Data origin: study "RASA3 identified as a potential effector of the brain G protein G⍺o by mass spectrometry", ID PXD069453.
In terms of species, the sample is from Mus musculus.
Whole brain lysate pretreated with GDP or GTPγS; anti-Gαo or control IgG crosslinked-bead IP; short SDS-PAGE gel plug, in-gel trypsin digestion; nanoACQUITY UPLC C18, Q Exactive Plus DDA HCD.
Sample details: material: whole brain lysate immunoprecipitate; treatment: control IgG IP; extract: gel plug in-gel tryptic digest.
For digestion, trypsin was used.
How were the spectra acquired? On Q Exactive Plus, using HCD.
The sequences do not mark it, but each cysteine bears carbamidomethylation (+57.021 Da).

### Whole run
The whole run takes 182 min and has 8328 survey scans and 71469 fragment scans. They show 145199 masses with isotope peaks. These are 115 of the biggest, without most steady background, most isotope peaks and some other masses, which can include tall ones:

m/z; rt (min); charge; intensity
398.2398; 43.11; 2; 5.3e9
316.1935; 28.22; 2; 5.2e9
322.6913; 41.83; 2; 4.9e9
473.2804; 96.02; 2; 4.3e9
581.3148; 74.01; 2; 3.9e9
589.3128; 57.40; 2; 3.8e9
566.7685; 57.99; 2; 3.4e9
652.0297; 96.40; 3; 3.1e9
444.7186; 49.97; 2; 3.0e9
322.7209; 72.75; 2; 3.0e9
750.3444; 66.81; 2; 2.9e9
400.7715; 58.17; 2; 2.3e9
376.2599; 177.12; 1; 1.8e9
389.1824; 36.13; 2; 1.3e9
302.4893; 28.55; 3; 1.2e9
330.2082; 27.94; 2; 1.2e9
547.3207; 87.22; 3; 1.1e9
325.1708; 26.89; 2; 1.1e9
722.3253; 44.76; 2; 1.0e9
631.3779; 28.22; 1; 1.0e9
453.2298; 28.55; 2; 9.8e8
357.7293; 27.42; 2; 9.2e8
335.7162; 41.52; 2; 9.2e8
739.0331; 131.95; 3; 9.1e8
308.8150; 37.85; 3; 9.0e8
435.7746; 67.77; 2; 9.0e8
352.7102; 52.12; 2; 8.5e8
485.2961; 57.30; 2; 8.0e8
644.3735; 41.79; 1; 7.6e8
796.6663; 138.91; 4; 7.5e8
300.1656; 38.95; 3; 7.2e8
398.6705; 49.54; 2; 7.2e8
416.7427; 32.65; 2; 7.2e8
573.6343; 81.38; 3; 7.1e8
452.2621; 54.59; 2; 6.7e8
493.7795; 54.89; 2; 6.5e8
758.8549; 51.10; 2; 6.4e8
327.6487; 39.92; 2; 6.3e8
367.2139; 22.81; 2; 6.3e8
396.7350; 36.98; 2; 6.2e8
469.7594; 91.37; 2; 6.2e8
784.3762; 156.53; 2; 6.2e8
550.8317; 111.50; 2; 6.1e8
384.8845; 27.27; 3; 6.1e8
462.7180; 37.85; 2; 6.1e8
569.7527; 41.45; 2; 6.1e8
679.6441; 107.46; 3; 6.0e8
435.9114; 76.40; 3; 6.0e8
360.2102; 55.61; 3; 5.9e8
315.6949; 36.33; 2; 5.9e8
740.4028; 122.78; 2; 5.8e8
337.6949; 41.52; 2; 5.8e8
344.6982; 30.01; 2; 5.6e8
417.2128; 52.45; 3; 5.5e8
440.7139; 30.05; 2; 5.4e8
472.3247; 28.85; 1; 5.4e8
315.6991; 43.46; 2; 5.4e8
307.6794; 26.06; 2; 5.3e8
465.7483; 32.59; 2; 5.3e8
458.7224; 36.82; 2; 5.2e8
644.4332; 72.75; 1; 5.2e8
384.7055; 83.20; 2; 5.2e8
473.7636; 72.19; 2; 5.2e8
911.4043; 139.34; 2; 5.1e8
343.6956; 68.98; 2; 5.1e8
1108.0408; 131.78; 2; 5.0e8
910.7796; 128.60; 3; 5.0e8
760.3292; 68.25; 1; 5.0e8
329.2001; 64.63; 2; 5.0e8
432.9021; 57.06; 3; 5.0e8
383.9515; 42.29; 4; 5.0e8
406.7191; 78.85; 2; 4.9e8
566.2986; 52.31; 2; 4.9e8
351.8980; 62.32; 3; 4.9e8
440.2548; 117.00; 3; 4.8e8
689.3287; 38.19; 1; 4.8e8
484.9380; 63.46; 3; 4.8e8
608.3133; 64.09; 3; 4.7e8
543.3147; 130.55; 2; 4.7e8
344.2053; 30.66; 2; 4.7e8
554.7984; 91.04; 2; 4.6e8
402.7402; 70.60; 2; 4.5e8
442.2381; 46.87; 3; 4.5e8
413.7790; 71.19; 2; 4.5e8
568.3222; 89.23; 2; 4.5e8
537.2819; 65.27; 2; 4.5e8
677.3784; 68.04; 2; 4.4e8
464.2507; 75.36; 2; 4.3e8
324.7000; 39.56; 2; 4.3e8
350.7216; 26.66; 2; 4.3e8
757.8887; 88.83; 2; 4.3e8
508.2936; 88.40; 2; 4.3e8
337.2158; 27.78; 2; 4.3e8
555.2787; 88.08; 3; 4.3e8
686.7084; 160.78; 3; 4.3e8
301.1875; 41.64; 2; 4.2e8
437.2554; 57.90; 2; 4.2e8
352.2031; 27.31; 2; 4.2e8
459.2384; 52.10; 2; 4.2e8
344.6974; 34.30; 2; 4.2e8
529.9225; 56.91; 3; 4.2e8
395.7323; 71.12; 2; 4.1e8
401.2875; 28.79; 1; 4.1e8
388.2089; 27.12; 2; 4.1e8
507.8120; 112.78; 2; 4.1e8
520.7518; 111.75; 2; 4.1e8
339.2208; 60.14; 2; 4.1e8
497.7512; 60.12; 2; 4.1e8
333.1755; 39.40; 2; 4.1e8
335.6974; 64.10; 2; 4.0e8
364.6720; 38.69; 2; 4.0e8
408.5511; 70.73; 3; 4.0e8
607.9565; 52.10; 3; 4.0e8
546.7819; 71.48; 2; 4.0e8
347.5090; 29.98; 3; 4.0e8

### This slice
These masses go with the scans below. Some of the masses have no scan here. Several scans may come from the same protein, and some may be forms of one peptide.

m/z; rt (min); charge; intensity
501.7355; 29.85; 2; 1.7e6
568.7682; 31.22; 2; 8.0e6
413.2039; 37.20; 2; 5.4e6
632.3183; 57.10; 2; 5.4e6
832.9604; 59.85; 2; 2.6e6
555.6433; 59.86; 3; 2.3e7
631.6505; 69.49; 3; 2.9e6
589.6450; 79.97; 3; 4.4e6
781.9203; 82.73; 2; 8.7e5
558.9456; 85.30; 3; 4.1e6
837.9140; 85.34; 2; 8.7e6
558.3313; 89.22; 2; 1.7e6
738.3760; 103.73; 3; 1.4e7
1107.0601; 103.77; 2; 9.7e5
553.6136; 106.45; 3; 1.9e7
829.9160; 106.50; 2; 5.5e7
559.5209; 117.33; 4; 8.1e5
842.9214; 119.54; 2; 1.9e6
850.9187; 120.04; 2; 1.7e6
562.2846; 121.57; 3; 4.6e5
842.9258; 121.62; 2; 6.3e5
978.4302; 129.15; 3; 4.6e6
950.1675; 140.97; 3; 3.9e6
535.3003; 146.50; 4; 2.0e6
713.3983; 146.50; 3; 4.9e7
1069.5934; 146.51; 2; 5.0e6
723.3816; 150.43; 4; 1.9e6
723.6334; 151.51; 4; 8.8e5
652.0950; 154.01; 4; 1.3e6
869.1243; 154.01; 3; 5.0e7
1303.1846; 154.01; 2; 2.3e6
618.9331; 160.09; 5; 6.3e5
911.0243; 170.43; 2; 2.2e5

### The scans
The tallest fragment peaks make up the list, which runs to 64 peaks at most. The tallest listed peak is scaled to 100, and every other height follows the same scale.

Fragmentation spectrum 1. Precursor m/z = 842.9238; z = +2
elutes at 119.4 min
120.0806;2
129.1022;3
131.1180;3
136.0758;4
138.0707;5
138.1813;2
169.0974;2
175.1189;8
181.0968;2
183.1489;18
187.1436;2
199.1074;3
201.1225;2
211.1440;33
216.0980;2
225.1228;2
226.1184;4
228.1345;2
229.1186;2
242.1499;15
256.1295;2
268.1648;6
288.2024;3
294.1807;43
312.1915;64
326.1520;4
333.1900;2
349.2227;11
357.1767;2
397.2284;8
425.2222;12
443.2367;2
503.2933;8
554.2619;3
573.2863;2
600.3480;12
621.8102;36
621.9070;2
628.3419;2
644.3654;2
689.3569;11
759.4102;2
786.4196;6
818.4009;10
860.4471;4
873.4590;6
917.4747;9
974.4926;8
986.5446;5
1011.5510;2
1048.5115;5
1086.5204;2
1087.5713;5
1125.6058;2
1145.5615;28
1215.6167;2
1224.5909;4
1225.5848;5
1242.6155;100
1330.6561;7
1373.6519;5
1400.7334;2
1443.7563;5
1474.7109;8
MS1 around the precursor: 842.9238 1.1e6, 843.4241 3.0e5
Proposed peptides:
1. (+26)-LATMPPMVEGEGLASR [90%]
Source protein: Ankyrin-2 (Ank2, Q8C8R3)
Assignments:
175.1189  y1
333.1900  y3
503.2933  y5
689.3569  y7
818.4009  y8
917.4747  y9
1048.5115  y10
1145.5615  y11
573.2863  y11++
1242.6155  y12
621.8102  y12++
1373.6519  y13
1474.7109  y14
211.1440  b2
312.1915  b3
443.2367  b4
1225.5848  y12-NH3
294.1807  b3-H2O
425.2222  b4-H2O
183.1489  a2
201.1225  internal VE-CO
229.1186  internal VE
242.1499  internal GLA
326.1520  internal MPP
357.1767  internal GEGL
554.2619  internal PPMVE

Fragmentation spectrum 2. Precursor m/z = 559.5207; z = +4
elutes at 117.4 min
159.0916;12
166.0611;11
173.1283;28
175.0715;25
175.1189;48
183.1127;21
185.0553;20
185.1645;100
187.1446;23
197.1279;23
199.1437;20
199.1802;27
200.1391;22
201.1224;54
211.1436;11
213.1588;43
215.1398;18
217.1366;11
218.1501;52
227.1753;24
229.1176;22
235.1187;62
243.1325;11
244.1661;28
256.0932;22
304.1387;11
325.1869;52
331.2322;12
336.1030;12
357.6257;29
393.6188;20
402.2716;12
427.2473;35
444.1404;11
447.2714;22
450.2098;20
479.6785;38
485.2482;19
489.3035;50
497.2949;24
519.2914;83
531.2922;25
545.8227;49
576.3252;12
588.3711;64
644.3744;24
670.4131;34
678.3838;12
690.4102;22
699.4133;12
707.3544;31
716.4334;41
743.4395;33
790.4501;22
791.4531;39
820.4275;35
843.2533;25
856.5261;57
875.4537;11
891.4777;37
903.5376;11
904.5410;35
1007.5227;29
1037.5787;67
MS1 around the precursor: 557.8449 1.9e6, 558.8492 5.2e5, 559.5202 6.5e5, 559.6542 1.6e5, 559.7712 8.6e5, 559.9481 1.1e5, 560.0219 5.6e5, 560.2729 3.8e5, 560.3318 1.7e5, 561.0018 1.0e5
Proposed peptides:
1. DSAMIDDTVVIPSHQVSALAK and a calcium ion in place of two protons (+37.947 Da), position not fixed by the fragments [40%]
2. anything else [60%]
Source protein: Ankyrin-2 (Ank2, Q8C8R3), if the peptide is right
Assignments:
218.1501  y2
331.2322  y3
402.2716  y4
489.3035  y5
588.3711  y6
716.4334  y7
427.2473  y8++
1037.5787  y10
519.2914  y10++
707.3544  y20+++
200.1391  y2-H2O
201.1224  y2-NH3
699.4133  y7-NH3
185.0553  b2-H2O
256.0932  b3-H2O
175.0715  a2
450.2098  internal PSHQ

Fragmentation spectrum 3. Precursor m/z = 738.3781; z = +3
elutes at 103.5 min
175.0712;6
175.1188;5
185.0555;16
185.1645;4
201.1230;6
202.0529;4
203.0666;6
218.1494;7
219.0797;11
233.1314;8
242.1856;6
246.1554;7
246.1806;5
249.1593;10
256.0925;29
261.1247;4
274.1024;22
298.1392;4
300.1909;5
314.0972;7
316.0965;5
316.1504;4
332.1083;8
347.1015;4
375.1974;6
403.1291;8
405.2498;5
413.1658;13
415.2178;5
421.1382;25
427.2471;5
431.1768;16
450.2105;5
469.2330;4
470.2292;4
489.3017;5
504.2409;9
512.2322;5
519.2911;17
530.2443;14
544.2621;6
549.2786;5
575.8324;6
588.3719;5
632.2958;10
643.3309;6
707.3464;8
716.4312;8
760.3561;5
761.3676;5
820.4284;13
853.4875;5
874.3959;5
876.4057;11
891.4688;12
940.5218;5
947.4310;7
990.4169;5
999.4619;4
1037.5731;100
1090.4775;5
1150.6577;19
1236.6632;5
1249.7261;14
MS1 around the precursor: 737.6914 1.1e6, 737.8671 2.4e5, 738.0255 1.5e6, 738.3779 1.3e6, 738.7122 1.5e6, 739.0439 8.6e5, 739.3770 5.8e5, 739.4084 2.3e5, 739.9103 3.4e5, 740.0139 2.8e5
Proposed peptides:
1. DSAM(ox)IDDTVVIPSHQVSALAK [99%]
Source protein: Ankyrin-2 (Ank2, Q8C8R3)
Assignments:
218.1494  y2
489.3017  y5
588.3719  y6
716.4312  y7
853.4875  y8
427.2471  y8++
940.5218  y9
1037.5731  y10
519.2911  y10++
1150.6577  y11
575.8324  y11++
1249.7261  y12
203.0666  b2
274.1024  b3
421.1382  b4
201.1230  y2-NH3
185.0555  b2-H2O
256.0925  b3-H2O
403.1291  b4-H2O
999.4619  b10-CH4SO
175.0712  a2
219.0797  internal AM(ox)
233.1314  internal M(ox)I-CO
261.1247  internal M(ox)I
298.1392  internal DTV-H2O
300.1909  internal TVV
314.0972  internal DDT-H2O
316.1504  internal DTV
332.1083  internal DDT
415.2178  internal DTVV
431.1768  internal DDTV
450.2105  internal PSHQ
549.2786  internal PSHQV

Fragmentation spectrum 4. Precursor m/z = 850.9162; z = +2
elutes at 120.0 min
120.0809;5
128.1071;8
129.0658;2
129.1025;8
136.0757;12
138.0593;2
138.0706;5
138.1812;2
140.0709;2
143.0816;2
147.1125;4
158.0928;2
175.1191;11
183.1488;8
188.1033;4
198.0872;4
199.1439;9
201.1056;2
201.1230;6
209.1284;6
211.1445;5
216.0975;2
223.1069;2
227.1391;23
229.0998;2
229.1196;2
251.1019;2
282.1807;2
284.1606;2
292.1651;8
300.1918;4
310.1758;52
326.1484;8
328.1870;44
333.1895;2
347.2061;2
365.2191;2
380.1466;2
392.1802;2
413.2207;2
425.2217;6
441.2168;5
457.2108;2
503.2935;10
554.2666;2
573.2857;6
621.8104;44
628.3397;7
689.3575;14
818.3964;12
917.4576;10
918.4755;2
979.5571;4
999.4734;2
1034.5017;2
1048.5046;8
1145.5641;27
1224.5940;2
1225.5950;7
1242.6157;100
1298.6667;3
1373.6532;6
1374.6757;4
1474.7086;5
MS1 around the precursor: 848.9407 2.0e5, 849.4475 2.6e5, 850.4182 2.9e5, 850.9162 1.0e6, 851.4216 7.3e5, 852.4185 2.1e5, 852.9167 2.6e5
Compared with scan 1, the neutral mass is about 15.98 Da heavier. The peaks in common include scan 1's y8, y10, y11, y11++, y12, y12++, y13 and y14.
Proposed peptides:
1. (ac)-LATMPPMVEGEGLASR [85%]
2. anything else [15%]
Source protein: Ankyrin-2 (Ank2, Q8C8R3)
Assignments:
175.1191  y1
333.1895  y3
503.2935  y5
689.3575  y7
818.3964  y8
1048.5046  y10
1145.5641  y11
573.2857  y11++
1242.6157  y12
621.8104  y12++
1373.6532  y13
1474.7086  y14
227.1391  b2
328.1870  b3
158.0928  y1-NH3
1224.5940  y12-H2O
1225.5950  y12-NH3
209.1284  b2-H2O
310.1758  b3-H2O
441.2168  b4-H2O
128.1071  a1
199.1439  a2
300.1918  a3
201.1056  internal MP-CO
201.1230  internal VE-CO
229.0998  internal MP
229.1196  internal VE
425.2217  internal PPMV
457.2108  internal PMVE
554.2666  internal PPMVE

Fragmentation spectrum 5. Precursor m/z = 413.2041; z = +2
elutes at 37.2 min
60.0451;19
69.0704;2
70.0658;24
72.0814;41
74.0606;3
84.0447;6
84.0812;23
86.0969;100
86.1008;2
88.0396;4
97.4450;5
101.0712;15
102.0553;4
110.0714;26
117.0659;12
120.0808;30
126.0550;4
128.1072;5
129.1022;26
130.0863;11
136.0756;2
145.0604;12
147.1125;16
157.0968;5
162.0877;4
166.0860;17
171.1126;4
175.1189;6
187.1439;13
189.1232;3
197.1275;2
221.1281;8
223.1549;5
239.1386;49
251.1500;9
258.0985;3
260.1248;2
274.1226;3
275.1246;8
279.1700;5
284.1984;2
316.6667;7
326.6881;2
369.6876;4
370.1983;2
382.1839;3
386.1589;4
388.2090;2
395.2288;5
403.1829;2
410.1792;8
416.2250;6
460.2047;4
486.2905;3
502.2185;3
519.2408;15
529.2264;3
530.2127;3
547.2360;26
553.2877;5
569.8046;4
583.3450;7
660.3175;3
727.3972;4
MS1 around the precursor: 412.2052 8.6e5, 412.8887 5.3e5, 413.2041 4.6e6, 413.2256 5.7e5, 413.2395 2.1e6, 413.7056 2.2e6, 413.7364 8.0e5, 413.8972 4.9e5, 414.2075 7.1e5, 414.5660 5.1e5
Proposed peptides:
1. SGQHHIF [99%]
Source protein: Ankyrin-2 (Ank2, Q8C8R3)
Assignments:
166.0860  y1
279.1700  y2
416.2250  y3
553.2877  y4
369.6876  y6++
145.0604  b2
410.1792  b4
547.2360  b5
274.1226  b5++
660.3175  b6
529.2264  b5-H2O
530.2127  b5-NH3
60.0451  a1
117.0659  a2
382.1839  a4
519.2408  a5
223.1549  internal HI-CO
251.1500  internal HI
275.1246  internal HH
388.2090  internal HHI
403.1829  internal QHH
460.2047  internal GQHH
84.0447  Imm-Q-NH3
86.0969  Imm-L/I
101.0712  Imm-Q
110.0714  Imm-H
120.0808  Imm-F

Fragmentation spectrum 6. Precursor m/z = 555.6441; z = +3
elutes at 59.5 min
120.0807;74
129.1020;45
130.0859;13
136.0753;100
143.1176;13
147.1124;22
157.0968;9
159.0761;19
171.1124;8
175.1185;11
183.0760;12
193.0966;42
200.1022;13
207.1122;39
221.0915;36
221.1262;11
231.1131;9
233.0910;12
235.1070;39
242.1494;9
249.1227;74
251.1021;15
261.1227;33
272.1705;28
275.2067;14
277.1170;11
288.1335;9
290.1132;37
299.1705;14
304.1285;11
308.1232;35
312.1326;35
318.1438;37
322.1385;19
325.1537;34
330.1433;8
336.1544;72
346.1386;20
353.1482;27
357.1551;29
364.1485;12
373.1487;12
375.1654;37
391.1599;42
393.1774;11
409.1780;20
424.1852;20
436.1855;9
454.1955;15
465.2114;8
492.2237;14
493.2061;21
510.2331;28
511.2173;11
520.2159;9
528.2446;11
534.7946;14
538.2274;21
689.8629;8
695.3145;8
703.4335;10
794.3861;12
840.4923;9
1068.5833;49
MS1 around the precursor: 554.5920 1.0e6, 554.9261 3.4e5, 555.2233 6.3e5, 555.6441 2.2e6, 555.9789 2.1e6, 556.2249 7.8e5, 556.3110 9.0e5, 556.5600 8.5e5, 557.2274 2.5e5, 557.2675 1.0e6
Proposed peptides:
1. VGLQAQPMHSELVKK [90%]
Source protein: Ankyrin-2 (Ank2, Q8C8R3)
Assignments:
147.1124  y1
275.2067  y2
703.4335  y6
840.4923  y7
1068.5833  y9
534.7946  y9++
157.0968  b2
130.0859  y1-NH3
689.8629  y12-NH3++
129.1020  a2

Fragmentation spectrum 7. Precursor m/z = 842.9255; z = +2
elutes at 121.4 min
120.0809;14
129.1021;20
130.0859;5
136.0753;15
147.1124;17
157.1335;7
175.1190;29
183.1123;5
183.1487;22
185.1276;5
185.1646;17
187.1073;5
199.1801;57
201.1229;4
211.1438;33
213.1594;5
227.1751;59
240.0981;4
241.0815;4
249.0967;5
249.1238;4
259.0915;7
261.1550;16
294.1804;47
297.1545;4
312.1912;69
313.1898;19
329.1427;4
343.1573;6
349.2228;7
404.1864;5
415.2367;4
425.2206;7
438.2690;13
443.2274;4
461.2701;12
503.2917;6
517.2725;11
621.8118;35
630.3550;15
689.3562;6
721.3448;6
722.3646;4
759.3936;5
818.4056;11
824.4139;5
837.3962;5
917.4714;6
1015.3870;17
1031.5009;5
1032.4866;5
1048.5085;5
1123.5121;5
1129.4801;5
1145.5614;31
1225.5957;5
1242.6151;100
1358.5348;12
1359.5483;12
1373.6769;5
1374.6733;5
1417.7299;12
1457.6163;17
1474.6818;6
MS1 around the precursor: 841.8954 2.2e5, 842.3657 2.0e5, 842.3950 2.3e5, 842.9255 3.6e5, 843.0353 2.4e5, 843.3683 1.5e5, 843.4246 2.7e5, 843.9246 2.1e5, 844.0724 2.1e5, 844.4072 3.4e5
The same precursor as scan 1, but 2 min later. The peaks in common include scan 1's y5, y7, y8, y9, y10, y11, y12 and y12++.
Proposed peptides:
1. (+26)-LATMPPMVEGEGLASR [85%]
2. anything else [15%]
Source protein: Ankyrin-2 (Ank2, Q8C8R3)
Assignments:
175.1190  y1
503.2917  y5
689.3562  y7
818.4056  y8
917.4714  y9
1048.5085  y10
1145.5614  y11
1242.6151  y12
621.8118  y12++
211.1438  b2
312.1912  b3
443.2274  b4
1225.5957  y12-NH3
294.1804  b3-H2O
425.2206  b4-H2O
183.1487  a2
415.2367  a4
157.1335  internal LA-CO
185.1276  internal LA

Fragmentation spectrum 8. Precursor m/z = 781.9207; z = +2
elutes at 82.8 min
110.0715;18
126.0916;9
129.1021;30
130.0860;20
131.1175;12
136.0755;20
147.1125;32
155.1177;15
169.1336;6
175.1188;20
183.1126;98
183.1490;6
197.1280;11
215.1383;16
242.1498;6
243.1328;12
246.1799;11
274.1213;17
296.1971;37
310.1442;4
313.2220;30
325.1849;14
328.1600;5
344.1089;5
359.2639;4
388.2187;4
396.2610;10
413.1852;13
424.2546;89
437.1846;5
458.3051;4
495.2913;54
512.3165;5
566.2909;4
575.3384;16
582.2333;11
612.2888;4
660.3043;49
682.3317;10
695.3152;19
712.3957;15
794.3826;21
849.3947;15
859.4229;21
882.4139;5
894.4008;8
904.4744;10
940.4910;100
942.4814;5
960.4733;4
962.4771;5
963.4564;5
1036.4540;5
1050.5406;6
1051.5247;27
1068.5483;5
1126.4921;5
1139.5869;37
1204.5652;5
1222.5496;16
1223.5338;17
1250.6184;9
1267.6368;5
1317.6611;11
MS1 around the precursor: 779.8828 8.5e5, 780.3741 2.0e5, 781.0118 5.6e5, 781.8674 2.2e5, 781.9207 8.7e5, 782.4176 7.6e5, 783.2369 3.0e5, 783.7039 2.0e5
Proposed peptides:
1. (+26)-VGLQAQPMHSELVK [90%]
Source protein: Ankyrin-2 (Ank2, Q8C8R3)
Assignments:
147.1125  y1
246.1799  y2
359.2639  y3
575.3384  y5
712.3957  y6
940.4910  y8
1068.5483  y9
1139.5869  y10
1267.6368  y11
126.0916  b1
183.1126  b2
296.1971  b3
424.2546  b4
495.2913  b5
1204.5652  b11
1317.6611  b12
129.1021  y1-H2O
130.0860  y1-NH3
1050.5406  y9-H2O
1051.5247  y9-NH3
1250.6184  y11-NH3
155.1177  a2
396.2610  a4
215.1383  internal EL-CO
242.1498  internal LQ
243.1328  internal EL
328.1600  internal QAQ
582.2333  internal PMHSE
695.3152  internal PMHSEL
110.0715  Imm-H

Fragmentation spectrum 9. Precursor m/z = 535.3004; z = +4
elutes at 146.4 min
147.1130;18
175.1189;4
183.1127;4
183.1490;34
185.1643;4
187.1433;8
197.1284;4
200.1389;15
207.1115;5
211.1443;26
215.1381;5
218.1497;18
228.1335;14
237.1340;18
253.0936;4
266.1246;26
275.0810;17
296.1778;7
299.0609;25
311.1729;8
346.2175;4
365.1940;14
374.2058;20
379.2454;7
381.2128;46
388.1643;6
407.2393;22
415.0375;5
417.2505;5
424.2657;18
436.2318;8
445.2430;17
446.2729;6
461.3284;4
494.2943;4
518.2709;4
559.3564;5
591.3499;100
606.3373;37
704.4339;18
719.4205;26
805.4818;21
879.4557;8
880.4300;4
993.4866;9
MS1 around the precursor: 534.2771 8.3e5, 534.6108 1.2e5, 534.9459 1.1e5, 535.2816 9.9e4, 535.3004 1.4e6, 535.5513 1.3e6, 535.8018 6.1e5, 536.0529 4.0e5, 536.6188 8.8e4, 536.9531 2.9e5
Proposed peptides:
1. GLVHQAICNLNITLPIYAK [99%]
Source protein: Ankyrin-2 (Ank2, Q8C8R3)
Assignments:
147.1130  y1
218.1497  y2
381.2128  y3
494.2943  y4
591.3499  y5
296.1778  y5++
704.4339  y6
805.4818  y7
407.2393  b4
606.3373  b6
719.4205  b7
879.4557  b8
993.4866  b9
200.1389  y2-H2O
518.2709  b5-NH3
379.2454  a4
183.1490  internal LP-CO
187.1433  internal IT-CO
197.1284  internal IT-H2O
211.1443  internal LP
215.1381  internal IT
228.1335  internal NL
237.1340  internal VH
266.1246  internal HQ
275.0810  internal CN
365.1940  internal VHQ
374.2058  internal PIY
388.1643  internal ICN
436.2318  internal VHQA
445.2430  internal PIYA

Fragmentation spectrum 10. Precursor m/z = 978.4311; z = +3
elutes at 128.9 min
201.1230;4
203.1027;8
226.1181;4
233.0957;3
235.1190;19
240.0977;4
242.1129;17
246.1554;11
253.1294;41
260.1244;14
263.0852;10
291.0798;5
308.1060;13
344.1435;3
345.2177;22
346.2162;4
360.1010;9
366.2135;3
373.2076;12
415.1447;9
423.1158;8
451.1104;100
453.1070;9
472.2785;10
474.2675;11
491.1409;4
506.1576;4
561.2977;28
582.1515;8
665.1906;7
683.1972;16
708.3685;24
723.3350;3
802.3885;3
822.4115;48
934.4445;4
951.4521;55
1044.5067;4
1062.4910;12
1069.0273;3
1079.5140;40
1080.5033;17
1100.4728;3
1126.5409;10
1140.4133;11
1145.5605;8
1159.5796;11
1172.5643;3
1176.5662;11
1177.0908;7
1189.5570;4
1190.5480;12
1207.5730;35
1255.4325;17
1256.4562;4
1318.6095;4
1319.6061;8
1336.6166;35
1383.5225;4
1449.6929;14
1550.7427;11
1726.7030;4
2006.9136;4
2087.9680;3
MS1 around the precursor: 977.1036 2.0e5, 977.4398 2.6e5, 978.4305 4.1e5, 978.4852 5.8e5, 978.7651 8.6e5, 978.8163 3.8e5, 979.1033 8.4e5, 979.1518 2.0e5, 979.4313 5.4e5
Proposed peptides: no confident match

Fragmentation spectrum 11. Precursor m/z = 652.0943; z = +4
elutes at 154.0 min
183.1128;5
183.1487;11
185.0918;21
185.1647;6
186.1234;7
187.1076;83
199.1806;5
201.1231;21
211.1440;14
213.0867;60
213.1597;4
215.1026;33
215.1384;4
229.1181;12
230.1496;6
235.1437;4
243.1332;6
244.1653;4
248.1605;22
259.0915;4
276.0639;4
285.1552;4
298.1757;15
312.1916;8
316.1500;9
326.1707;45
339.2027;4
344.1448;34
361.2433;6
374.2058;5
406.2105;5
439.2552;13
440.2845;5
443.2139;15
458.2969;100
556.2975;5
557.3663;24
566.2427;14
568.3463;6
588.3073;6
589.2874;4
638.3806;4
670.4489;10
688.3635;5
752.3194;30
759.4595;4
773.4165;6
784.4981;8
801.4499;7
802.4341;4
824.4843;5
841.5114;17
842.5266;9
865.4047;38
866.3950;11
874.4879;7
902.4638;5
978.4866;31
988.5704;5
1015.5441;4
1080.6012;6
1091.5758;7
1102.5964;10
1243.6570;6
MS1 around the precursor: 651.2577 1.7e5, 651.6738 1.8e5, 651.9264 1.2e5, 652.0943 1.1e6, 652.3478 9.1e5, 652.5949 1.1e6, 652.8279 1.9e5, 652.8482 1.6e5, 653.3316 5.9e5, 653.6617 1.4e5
Proposed peptides:
1. DVEVLEGKPIYVDCFGNLVPLTK [99%]
Source protein: Ankyrin-2 (Ank2, Q8C8R3)
Assignments:
248.1605  y2
361.2433  y3
458.2969  y4
557.3663  y5
670.4489  y6
784.4981  y7
841.5114  y8
215.1026  b2
344.1448  b3
443.2139  b4
556.2975  b5
1080.6012  b10
1243.6570  b11
230.1496  y2-H2O
440.2845  y4-H2O
824.4843  y8-NH3
187.1076  a2
316.1500  a3
183.1487  internal PI-CO
185.1647  internal VL-CO
186.1234  internal GK
201.1231  internal VE-CO
211.1440  internal PI
213.1597  internal VL
215.1384  internal LT
229.1181  internal VE
243.1332  internal LE
276.0639  internal DC
285.1552  internal GNL
312.1916  internal PLT
374.2058  internal PIY

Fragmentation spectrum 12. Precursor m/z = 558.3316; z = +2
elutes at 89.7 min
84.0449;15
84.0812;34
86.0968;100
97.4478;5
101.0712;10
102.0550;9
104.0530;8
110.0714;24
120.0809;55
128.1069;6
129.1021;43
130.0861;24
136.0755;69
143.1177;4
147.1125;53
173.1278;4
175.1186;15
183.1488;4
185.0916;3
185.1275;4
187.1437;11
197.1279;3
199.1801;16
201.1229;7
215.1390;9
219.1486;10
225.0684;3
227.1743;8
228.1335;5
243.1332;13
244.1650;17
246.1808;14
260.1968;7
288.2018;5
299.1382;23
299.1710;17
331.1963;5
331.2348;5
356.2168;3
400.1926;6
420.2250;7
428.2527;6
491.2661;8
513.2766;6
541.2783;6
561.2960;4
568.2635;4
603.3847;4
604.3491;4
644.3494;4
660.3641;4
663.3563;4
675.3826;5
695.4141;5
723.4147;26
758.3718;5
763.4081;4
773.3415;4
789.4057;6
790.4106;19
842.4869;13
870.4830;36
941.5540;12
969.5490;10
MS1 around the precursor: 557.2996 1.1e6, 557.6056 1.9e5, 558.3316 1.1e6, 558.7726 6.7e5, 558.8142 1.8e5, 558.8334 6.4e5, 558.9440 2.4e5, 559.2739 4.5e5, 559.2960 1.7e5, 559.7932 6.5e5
Proposed peptides:
1. ENRLPLFVK [99%]
Source protein: Ankyrin-2 (Ank2, Q8C8R3)
Assignments:
147.1125  y1
246.1808  y2
603.3847  y5
400.1926  b3
513.2766  b4
723.4147  b6
870.4830  b7
969.5490  b8
129.1021  y1-H2O
130.0861  y1-NH3
102.0550  a1
695.4141  a6
842.4869  a7
941.5540  a8
84.0449  Imm-E-H2O
84.0812  Imm-K-NH3
86.0968  Imm-L/I
120.0809  Imm-F

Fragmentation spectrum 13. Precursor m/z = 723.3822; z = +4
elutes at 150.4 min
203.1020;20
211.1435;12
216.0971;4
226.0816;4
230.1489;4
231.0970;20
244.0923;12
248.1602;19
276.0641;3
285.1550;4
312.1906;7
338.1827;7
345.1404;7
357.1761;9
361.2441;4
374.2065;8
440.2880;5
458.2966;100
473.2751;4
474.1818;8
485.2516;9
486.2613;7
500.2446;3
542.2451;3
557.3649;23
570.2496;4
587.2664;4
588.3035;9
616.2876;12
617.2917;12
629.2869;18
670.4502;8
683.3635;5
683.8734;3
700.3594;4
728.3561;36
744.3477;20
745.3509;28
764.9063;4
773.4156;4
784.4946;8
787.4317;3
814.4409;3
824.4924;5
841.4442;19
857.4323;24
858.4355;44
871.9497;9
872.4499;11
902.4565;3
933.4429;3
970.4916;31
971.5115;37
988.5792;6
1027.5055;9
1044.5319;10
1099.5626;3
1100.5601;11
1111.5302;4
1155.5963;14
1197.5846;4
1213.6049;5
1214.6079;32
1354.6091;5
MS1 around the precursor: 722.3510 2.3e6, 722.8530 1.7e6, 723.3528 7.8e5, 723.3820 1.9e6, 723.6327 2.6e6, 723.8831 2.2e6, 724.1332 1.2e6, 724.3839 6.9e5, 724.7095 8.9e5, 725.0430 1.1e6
Against scan 11, the neutral mass is about 285.15 Da heavier. Shared peaks include that scan's y2, y3, y4, y5, y6 and y7. Shifted by that mass: scan 11's b2 to 500.2446 (b4 here), b3 to 629.2869 (b5 here), b4 to 728.3561 (b6 here), b5 to 841.4442 (b7 here).
Proposed peptides:
1. (ac)-SRDVEVLEGKPIYVDCFGNLVPLTK [80%]
2. anything else [20%]
Source protein: Ankyrin-2 (Ank2, Q8C8R3), if the peptide is right
Assignments:
248.1602  y2
361.2441  y3
458.2966  y4
557.3649  y5
670.4502  y6
784.4946  y7
988.5792  y9
500.2446  b4
629.2869  b5
728.3561  b6
841.4442  b7
970.4916  b8
1027.5055  b9
1155.5963  b10
683.3635  b12++
764.9063  b13++
814.4409  b14++
871.9497  b15++
230.1489  y2-H2O
440.2880  y4-H2O
824.4924  y8-NH3
700.3594  a6
211.1435  internal PI
276.0641  internal DC
285.1550  internal GNL
312.1906  internal PLT
374.2065  internal PIY
473.2751  internal PIYV
588.3035  internal PIYVD
872.4499  b15++ isotope

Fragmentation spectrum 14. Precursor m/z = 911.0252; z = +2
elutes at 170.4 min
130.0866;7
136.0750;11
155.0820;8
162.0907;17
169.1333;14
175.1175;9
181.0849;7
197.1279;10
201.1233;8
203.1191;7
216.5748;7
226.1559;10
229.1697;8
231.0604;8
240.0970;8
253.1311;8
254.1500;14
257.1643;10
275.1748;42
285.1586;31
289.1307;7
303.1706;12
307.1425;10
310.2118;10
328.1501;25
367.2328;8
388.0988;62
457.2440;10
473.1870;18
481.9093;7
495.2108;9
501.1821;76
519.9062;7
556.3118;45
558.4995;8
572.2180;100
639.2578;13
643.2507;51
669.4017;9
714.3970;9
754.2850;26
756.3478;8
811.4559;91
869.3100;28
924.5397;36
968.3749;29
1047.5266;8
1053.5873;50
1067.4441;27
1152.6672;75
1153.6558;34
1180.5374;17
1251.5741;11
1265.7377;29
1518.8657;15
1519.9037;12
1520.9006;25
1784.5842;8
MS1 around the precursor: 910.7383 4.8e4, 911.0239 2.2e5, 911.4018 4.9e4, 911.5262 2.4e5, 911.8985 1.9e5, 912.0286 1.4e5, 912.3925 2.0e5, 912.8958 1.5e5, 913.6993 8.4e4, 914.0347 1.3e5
Proposed peptides:
1. (ac)-FLGPVIVEIPHFAALR [75%]
2. anything else [25%]
Source protein: Ankyrin-2 (Ank2, Q8C8R3), if the peptide is right
Assignments:
175.1175  y1
714.3970  y6
811.4559  y7
924.5397  y8
1053.5873  y9
1152.6672  y10
1265.7377  y11
1518.8657  y14
303.1706  b2
457.2440  b4
556.3118  b5
669.4017  b6
285.1586  b2-H2O
162.0907  a1
275.1748  a2
254.1500  internal GPV
310.2118  internal PVI
367.2328  internal LGPV

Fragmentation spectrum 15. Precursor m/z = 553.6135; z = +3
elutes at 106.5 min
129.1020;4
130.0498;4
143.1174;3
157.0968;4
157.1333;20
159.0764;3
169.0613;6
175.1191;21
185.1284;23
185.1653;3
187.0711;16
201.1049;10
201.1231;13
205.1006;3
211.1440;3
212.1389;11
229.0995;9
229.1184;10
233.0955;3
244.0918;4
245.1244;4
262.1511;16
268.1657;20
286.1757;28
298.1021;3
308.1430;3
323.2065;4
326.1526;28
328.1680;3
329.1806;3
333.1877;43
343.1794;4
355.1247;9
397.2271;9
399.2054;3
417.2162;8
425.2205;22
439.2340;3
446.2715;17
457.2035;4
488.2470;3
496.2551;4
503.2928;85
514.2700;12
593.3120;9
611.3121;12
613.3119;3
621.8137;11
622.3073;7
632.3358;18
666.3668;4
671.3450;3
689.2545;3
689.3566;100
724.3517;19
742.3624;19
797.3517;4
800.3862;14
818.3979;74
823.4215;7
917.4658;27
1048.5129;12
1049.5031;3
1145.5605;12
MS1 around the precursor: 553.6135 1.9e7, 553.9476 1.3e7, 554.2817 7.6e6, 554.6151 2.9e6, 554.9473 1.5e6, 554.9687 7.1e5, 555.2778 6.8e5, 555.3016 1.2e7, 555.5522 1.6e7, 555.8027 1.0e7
Compared with scan 1, the neutral mass is about 26.01 Da lighter. The peaks in common include scan 1's y3, y5, y7, y8, y9, y10, y11 and y12++. Moved by the same mass: scan 1's b2 to 185.1284, b3 to 286.1757, b4 to 417.2162.
Proposed peptides:
1. LATMPPMVEGEGLASR [99%]
Source protein: Ankyrin-2 (Ank2, Q8C8R3)
Assignments:
175.1191  y1
262.1511  y2
333.1877  y3
446.2715  y4
503.2928  y5
632.3358  y6
689.3566  y7
818.3979  y8
917.4658  y9
1048.5129  y10
1145.5605  y11
621.8137  y12++
185.1284  b2
286.1757  b3
417.2162  b4
514.2700  b5
742.3624  b7
245.1244  y2-NH3
671.3450  y7-H2O
800.3862  y8-H2O
268.1657  b3-H2O
399.2054  b4-H2O
496.2551  b5-H2O
593.3120  b6-H2O
724.3517  b7-H2O
823.4215  b8-H2O
157.1333  a2
159.0764  internal AS
169.0613  internal EG-H2O
187.0711  internal EG
201.1049  internal MP-CO
201.1231  internal VE-CO
205.1006  internal TM-CO
229.0995  internal MP
229.1184  internal VE
233.0955  internal TM
244.0918  internal GEG
326.1526  internal MPP
328.1680  internal PMV
329.1806  internal GLAS
425.2205  internal PPMV

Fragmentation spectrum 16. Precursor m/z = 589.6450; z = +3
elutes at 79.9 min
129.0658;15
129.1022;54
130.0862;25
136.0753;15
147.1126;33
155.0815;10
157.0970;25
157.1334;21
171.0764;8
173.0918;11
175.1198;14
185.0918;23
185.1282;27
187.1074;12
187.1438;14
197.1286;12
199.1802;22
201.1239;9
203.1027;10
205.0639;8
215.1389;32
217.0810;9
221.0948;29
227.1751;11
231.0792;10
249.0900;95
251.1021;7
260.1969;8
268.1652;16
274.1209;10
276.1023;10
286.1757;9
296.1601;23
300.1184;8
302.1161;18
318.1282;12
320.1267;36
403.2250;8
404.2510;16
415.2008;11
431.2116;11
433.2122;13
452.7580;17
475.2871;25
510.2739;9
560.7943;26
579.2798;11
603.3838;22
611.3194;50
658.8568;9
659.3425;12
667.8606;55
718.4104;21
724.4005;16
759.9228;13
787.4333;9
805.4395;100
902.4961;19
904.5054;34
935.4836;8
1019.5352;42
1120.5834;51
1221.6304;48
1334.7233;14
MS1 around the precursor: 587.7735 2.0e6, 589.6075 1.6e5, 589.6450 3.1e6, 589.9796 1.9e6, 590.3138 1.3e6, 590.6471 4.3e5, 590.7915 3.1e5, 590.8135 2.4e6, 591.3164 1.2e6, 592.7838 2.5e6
Proposed peptides:
1. M(ox)TAILTTDVSDKAGSLK [99%]
Source protein: Ankyrin-2 (Ank2, Q8C8R3)
Assignments:
147.1126  y1
260.1969  y2
404.2510  y4
475.2871  y5
603.3838  y6
718.4104  y7
805.4395  y8
403.2250  y8++
904.5054  y9
452.7580  y9++
1019.5352  y10
510.2739  y10++
1120.5834  y11
560.7943  y11++
1221.6304  y12
611.3194  y12++
1334.7233  y13
667.8606  y13++
724.4005  y14++
759.9228  y15++
249.0900  b2
320.1267  b3
433.2122  b4
129.1022  y1-H2O
130.0862  y1-NH3
787.4333  y8-H2O
658.8568  y13-H2O++
659.3425  y13-NH3++
185.0918  b2-CH4SO
231.0792  b2-H2O
302.1161  b3-H2O
415.2008  b4-H2O
221.0948  a2
129.0658  internal AG
155.0815  internal TA-H2O
157.1334  internal AI-CO
173.0918  internal TA
185.1282  internal AI
187.1074  internal VS
187.1438  internal LT-CO
197.1286  internal LT-H2O
199.1802  internal IL-CO
201.1239  internal SL
203.1027  internal TT
215.1389  internal LT
217.0810  internal TD
227.1751  internal IL
268.1652  internal TAI-H2O
286.1757  internal TAI
300.1184  internal TTD-H2O
318.1282  internal TTD
431.2116  internal LTTD

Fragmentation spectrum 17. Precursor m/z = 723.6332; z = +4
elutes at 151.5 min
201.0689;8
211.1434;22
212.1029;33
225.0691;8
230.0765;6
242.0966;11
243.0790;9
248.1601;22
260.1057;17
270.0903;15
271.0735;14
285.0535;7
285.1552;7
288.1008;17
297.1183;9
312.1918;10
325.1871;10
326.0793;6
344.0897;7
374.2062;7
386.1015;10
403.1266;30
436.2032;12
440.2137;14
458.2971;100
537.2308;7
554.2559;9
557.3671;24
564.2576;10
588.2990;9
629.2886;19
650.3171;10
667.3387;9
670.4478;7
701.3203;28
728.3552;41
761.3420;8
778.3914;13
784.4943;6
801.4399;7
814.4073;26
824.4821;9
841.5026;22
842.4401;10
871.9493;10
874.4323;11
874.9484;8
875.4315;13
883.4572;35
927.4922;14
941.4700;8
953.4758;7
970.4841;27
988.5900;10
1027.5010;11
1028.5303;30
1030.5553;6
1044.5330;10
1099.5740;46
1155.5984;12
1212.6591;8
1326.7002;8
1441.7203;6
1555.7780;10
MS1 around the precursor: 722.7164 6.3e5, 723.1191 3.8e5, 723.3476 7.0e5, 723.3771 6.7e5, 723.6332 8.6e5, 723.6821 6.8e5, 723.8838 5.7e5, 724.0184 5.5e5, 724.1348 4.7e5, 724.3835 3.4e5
Proposed peptides:
1. (carb)-SRDVEVLEGKPIYVDCFGNLVPLTK [30%]
2. anything else [70%]
Source protein: Ankyrin-2 (Ank2, Q8C8R3), if the peptide is right
Assignments:
248.1601  y2
458.2971  y4
557.3671  y5
670.4478  y6
784.4943  y7
841.5026  y8
988.5900  y9
842.4401  b7
824.4821  y8-NH3
953.4758  b8-H2O
285.1552  internal GNL
312.1918  internal PLT
374.2062  internal PIY
588.2990  internal PIYVD

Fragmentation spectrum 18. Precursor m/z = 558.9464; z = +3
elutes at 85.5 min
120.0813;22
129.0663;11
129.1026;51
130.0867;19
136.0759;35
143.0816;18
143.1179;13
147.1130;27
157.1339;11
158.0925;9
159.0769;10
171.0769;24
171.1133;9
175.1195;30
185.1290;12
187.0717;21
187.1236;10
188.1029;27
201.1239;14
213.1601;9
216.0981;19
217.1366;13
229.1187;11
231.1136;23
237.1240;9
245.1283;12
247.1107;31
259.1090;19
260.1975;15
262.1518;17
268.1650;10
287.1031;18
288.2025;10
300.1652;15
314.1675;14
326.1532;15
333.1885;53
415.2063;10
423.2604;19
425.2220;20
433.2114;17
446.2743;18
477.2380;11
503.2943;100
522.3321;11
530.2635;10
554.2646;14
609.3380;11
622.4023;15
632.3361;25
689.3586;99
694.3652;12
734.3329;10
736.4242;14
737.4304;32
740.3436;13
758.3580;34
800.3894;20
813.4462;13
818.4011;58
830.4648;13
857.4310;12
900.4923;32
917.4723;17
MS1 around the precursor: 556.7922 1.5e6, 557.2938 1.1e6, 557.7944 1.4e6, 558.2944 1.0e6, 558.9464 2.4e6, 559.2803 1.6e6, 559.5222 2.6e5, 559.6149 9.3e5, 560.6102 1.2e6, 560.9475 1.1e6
Relative to scan 15, this peptide measures about 16.00 Da heavier. Recurring here: scan 15's y2, y3, y4, y5, y6, y7, y8 and y9. Moved by the same mass: scan 15's b4 to 433.2114, b5 to 530.2635, b7 to 758.3580.
Proposed peptides:
1. LATM(ox)PPMVEGEGLASR [99%]
Source protein: Ankyrin-2 (Ank2, Q8C8R3)
Assignments:
175.1195  y1
262.1518  y2
333.1885  y3
446.2743  y4
503.2943  y5
632.3361  y6
689.3586  y7
818.4011  y8
917.4723  y9
185.1290  b2
433.2114  b4
530.2635  b5
758.3580  b7
857.4310  b8
158.0925  y1-NH3
245.1283  y2-NH3
800.3894  y8-H2O
268.1650  b3-H2O
415.2063  b4-H2O
694.3652  b7-CH4SO
740.3436  b7-H2O
157.1339  a2
143.1179  internal GL-CO
159.0769  internal AS
171.1133  internal GL
187.0717  internal EG
201.1239  internal VE-CO
229.1187  internal VE
326.1532  internal PPM
425.2220  internal PPMV
554.2646  internal PPMVE

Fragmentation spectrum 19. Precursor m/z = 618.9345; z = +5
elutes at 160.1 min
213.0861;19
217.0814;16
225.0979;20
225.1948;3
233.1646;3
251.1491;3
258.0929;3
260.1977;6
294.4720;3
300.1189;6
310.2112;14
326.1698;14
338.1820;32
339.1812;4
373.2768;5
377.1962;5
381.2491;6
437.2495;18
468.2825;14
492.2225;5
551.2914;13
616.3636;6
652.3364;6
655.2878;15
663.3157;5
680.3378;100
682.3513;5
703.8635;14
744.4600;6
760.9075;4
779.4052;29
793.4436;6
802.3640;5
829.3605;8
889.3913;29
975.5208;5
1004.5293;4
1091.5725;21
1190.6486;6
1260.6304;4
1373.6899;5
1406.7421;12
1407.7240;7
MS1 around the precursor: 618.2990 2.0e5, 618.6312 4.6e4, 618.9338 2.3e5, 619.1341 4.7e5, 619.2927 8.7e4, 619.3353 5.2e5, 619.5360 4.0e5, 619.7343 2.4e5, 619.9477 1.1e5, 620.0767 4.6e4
Proposed peptides:
1. SHLVNEVPVLASPDLLSEVSEMKQDLIK [99%]
Source protein: Ankyrin-2 (Ank2, Q8C8R3)
Assignments:
260.1977  y2
373.2768  y3
616.3636  y5
744.4600  y6
1004.5293  y8
1091.5725  y9
1190.6486  y10
703.8635  y12++
225.0979  b2
338.1820  b3
437.2495  b4
551.2914  b5
680.3378  b6
779.4052  b7
975.5208  b9
663.3157  b6-NH3
1407.7240  b26-NH3++
652.3364  a6
213.0861  internal PD
217.0814  internal SE
251.1491  internal HL
300.1189  internal SPD
310.2112  internal PVL
326.1698  internal EVP
381.2491  internal PVLA
468.2825  internal PVLAS

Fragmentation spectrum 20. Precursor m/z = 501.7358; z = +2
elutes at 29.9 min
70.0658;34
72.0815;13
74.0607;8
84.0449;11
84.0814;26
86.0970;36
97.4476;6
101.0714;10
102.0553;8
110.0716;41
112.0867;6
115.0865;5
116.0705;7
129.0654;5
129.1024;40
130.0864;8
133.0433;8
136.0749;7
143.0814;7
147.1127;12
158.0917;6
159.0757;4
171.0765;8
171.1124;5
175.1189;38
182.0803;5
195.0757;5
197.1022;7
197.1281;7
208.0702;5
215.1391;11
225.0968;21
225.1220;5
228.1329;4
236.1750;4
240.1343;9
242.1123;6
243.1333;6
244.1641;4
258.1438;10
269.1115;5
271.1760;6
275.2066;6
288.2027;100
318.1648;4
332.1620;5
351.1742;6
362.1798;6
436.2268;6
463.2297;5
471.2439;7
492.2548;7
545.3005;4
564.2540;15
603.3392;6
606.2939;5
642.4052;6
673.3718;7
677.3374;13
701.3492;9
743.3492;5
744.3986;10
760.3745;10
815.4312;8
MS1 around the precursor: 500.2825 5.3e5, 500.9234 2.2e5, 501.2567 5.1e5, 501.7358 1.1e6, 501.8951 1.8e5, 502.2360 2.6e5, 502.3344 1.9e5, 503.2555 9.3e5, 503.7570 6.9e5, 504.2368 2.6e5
Proposed peptides:
1. SHTLSHASY [65%]
2. anything else [35%]
Source protein: Ankyrin-2 (Ank2, Q8C8R3), if the peptide is right
Assignments:
182.0803  y1
269.1115  y2
225.0968  b2
332.1620  b6++
197.1022  a2
74.0607  Imm-T
86.0970  Imm-L/I
110.0716  Imm-H
136.0749  Imm-Y

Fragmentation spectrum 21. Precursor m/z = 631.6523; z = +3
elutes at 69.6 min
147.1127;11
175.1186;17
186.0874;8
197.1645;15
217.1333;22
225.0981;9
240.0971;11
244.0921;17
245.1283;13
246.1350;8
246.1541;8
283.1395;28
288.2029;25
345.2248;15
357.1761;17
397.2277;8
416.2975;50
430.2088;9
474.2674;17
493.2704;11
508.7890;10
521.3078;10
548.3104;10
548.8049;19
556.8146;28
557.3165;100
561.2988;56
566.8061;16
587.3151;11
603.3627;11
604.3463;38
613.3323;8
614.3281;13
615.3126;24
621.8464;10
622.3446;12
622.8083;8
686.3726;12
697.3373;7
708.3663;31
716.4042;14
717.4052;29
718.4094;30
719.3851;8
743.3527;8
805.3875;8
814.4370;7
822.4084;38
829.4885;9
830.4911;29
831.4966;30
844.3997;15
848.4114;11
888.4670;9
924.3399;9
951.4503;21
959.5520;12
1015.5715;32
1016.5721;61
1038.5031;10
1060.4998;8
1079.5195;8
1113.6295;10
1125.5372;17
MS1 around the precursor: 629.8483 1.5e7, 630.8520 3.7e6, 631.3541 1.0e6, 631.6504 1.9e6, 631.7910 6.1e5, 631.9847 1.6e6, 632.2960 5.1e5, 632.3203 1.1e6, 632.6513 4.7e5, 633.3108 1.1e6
Proposed peptides:
1. VDKTLEQQENFSEVAR [99%]
Source protein: Ankyrin-2 (Ank2, Q8C8R3)
Assignments:
175.1186  y1
246.1541  y2
345.2248  y3
474.2674  y4
561.2988  y5
708.3663  y6
822.4084  y7
951.4503  y8
1079.5195  y9
686.3726  b6
814.4370  b7
805.3875  y7-NH3

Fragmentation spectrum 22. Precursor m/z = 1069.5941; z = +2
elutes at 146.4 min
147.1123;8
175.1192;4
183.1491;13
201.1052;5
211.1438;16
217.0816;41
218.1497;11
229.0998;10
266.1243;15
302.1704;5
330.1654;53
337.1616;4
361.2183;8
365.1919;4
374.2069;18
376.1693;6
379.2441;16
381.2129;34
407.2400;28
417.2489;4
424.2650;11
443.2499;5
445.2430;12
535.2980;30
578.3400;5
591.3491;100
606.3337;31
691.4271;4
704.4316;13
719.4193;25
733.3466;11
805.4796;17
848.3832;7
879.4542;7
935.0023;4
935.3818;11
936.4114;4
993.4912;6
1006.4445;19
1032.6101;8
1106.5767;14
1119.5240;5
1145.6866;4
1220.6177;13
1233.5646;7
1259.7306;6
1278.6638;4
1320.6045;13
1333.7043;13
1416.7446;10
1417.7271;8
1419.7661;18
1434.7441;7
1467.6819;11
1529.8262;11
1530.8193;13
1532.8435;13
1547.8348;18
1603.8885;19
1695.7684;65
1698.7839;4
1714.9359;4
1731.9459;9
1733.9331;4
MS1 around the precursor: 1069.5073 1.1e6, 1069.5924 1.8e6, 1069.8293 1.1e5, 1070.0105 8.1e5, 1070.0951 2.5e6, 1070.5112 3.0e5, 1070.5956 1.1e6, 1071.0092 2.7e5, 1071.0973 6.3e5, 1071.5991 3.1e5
Same neutral mass as scan 9, at another charge and at about the same time. The peaks in common include that scan's b8, b9, y1, y2, y3, y5, y6 and y7.
Proposed peptides:
1. GLVHQAICNLNITLPIYAK [99%]
Source protein: Ankyrin-2 (Ank2, Q8C8R3)
Assignments:
147.1123  y1
218.1497  y2
381.2129  y3
591.3491  y5
704.4316  y6
805.4796  y7
1032.6101  y9
1145.6866  y10
1259.7306  y11
1419.7661  y12
1532.8435  y13
1603.8885  y14
1731.9459  y15
935.0023  y16++
407.2400  b4
535.2980  b5
606.3337  b6
719.4193  b7
879.4542  b8
993.4912  b9
1106.5767  b10
1220.6177  b11
1333.7043  b12
1434.7441  b13
1547.8348  b14
1416.7446  b13-H2O
1417.7271  b13-NH3
1529.8262  b14-H2O
1530.8193  b14-NH3
379.2441  a4
578.3400  a6
691.4271  a7
183.1491  internal LP-CO
211.1438  internal LP
266.1243  internal HQ
337.1616  internal HQA
365.1919  internal VHQ
374.2069  internal PIY
445.2430  internal PIYA

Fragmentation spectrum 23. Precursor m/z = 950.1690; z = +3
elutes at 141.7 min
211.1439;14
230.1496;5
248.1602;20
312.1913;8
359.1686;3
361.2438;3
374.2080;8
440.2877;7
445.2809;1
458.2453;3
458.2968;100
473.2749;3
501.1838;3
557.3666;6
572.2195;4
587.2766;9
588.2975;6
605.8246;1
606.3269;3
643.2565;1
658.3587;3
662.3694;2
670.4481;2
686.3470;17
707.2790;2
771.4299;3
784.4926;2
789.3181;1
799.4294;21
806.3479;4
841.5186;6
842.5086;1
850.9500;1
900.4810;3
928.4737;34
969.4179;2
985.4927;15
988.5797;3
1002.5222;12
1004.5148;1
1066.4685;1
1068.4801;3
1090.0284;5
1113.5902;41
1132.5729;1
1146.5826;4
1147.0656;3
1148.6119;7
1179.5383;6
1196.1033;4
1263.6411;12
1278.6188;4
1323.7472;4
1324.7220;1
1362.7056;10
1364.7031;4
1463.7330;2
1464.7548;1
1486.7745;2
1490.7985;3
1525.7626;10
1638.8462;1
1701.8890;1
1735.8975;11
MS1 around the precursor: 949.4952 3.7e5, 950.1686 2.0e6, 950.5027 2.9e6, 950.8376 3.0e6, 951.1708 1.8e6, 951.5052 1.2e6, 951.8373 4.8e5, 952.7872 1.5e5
Compared with scan 11, this peptide measures about 243.14 Da heavier. The peaks in common include scan 11's y2, y3, y4, y5, y6, y7 and y8. Moved by the same mass: scan 11's b3 to 587.2766 (b5 here), b4 to 686.3470 (b6 here), b5 to 799.4294 (b7 here), b11 to 1486.7745 (b13 here).
Proposed peptides:
1. SRDVEVLEGKPIYVDCFGNLVPLTK [99%]
Source protein: Ankyrin-2 (Ank2, Q8C8R3)
Assignments:
248.1602  y2
361.2438  y3
458.2968  y4
557.3666  y5
670.4481  y6
784.4926  y7
841.5186  y8
988.5797  y9
1148.6119  y10
1263.6411  y11
1362.7056  y12
1525.7626  y13
1638.8462  y14
1735.8975  y15
359.1686  b3
587.2766  b5
686.3470  b6
799.4294  b7
928.4737  b8
985.4927  b9
1113.5902  b10
605.8246  b11++
662.3694  b12++
1486.7745  b13
850.9500  b15++
1090.0284  b19++
1196.1033  b21++
230.1496  y2-H2O
440.2877  y4-H2O
771.4299  a7
900.4810  a8
211.1439  internal PI
312.1913  internal PLT
374.2080  internal PIY
473.2749  internal PIYV

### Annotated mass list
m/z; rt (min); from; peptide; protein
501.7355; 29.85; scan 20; SHTLSHASY (uncertain); Ank2, if the peptide is right
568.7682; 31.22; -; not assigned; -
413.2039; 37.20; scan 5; SGQHHIF; Ank2
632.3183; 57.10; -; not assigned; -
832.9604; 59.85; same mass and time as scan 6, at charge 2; VGLQAQPMHSELVKK; Ank2
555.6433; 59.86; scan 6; VGLQAQPMHSELVKK; Ank2
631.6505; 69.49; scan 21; VDKTLEQQENFSEVAR; Ank2
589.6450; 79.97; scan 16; M(ox)TAILTTDVSDKAGSLK; Ank2
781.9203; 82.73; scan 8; (+26)-VGLQAQPMHSELVK; Ank2
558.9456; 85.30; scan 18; LATM(ox)PPMVEGEGLASR; Ank2
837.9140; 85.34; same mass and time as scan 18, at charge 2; LATM(ox)PPMVEGEGLASR; Ank2
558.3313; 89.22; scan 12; ENRLPLFVK; Ank2
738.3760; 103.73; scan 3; DSAM(ox)IDDTVVIPSHQVSALAK; Ank2
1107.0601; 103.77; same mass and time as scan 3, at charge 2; DSAM(ox)IDDTVVIPSHQVSALAK; Ank2
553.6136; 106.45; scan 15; LATMPPMVEGEGLASR; Ank2
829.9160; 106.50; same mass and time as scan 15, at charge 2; LATMPPMVEGEGLASR; Ank2
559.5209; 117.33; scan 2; DSAMIDDTVVIPSHQVSALAK with a calcium ion in place of two protons (+37.947 Da) (unlocalised) (only a guess); Ank2, if the peptide is right
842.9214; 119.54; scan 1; (+26)-LATMPPMVEGEGLASR; Ank2
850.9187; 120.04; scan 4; (ac)-LATMPPMVEGEGLASR; Ank2
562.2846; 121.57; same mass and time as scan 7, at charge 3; (+26)-LATMPPMVEGEGLASR; Ank2
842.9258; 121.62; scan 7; (+26)-LATMPPMVEGEGLASR; Ank2
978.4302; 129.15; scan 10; not assigned; -
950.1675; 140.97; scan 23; SRDVEVLEGKPIYVDCFGNLVPLTK; Ank2
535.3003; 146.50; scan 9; GLVHQAICNLNITLPIYAK; Ank2
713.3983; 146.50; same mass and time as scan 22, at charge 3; GLVHQAICNLNITLPIYAK; Ank2
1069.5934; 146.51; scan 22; GLVHQAICNLNITLPIYAK; Ank2
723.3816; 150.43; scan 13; (ac)-SRDVEVLEGKPIYVDCFGNLVPLTK (uncertain); Ank2, if the peptide is right
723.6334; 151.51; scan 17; (carb)-SRDVEVLEGKPIYVDCFGNLVPLTK (only a guess); Ank2, if the peptide is right
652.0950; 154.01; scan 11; DVEVLEGKPIYVDCFGNLVPLTK; Ank2
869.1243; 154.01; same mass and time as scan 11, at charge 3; DVEVLEGKPIYVDCFGNLVPLTK; Ank2
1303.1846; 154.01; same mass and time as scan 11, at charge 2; DVEVLEGKPIYVDCFGNLVPLTK; Ank2
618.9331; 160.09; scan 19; SHLVNEVPVLASPDLLSEVSEMKQDLIK; Ank2
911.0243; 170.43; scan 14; (ac)-FLGPVIVEIPHFAALR (uncertain); Ank2, if the peptide is right

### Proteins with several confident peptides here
- Scans 1, 3, 4, 5, 6, 7, 8, 9, 11, 12, 15, 16, 18, 19, 21, 22 and 23: 12 peptides of Ankyrin-2 (Ank2, Q8C8R3). These scans cover residues 918-938, 1014-1029, 1161-1175, 1321-1368, 1375-1383, 1406-1424 and 1456-1500 of its 3898 residues. Scans 2, 13, 14, 17 and 20 may belong here too.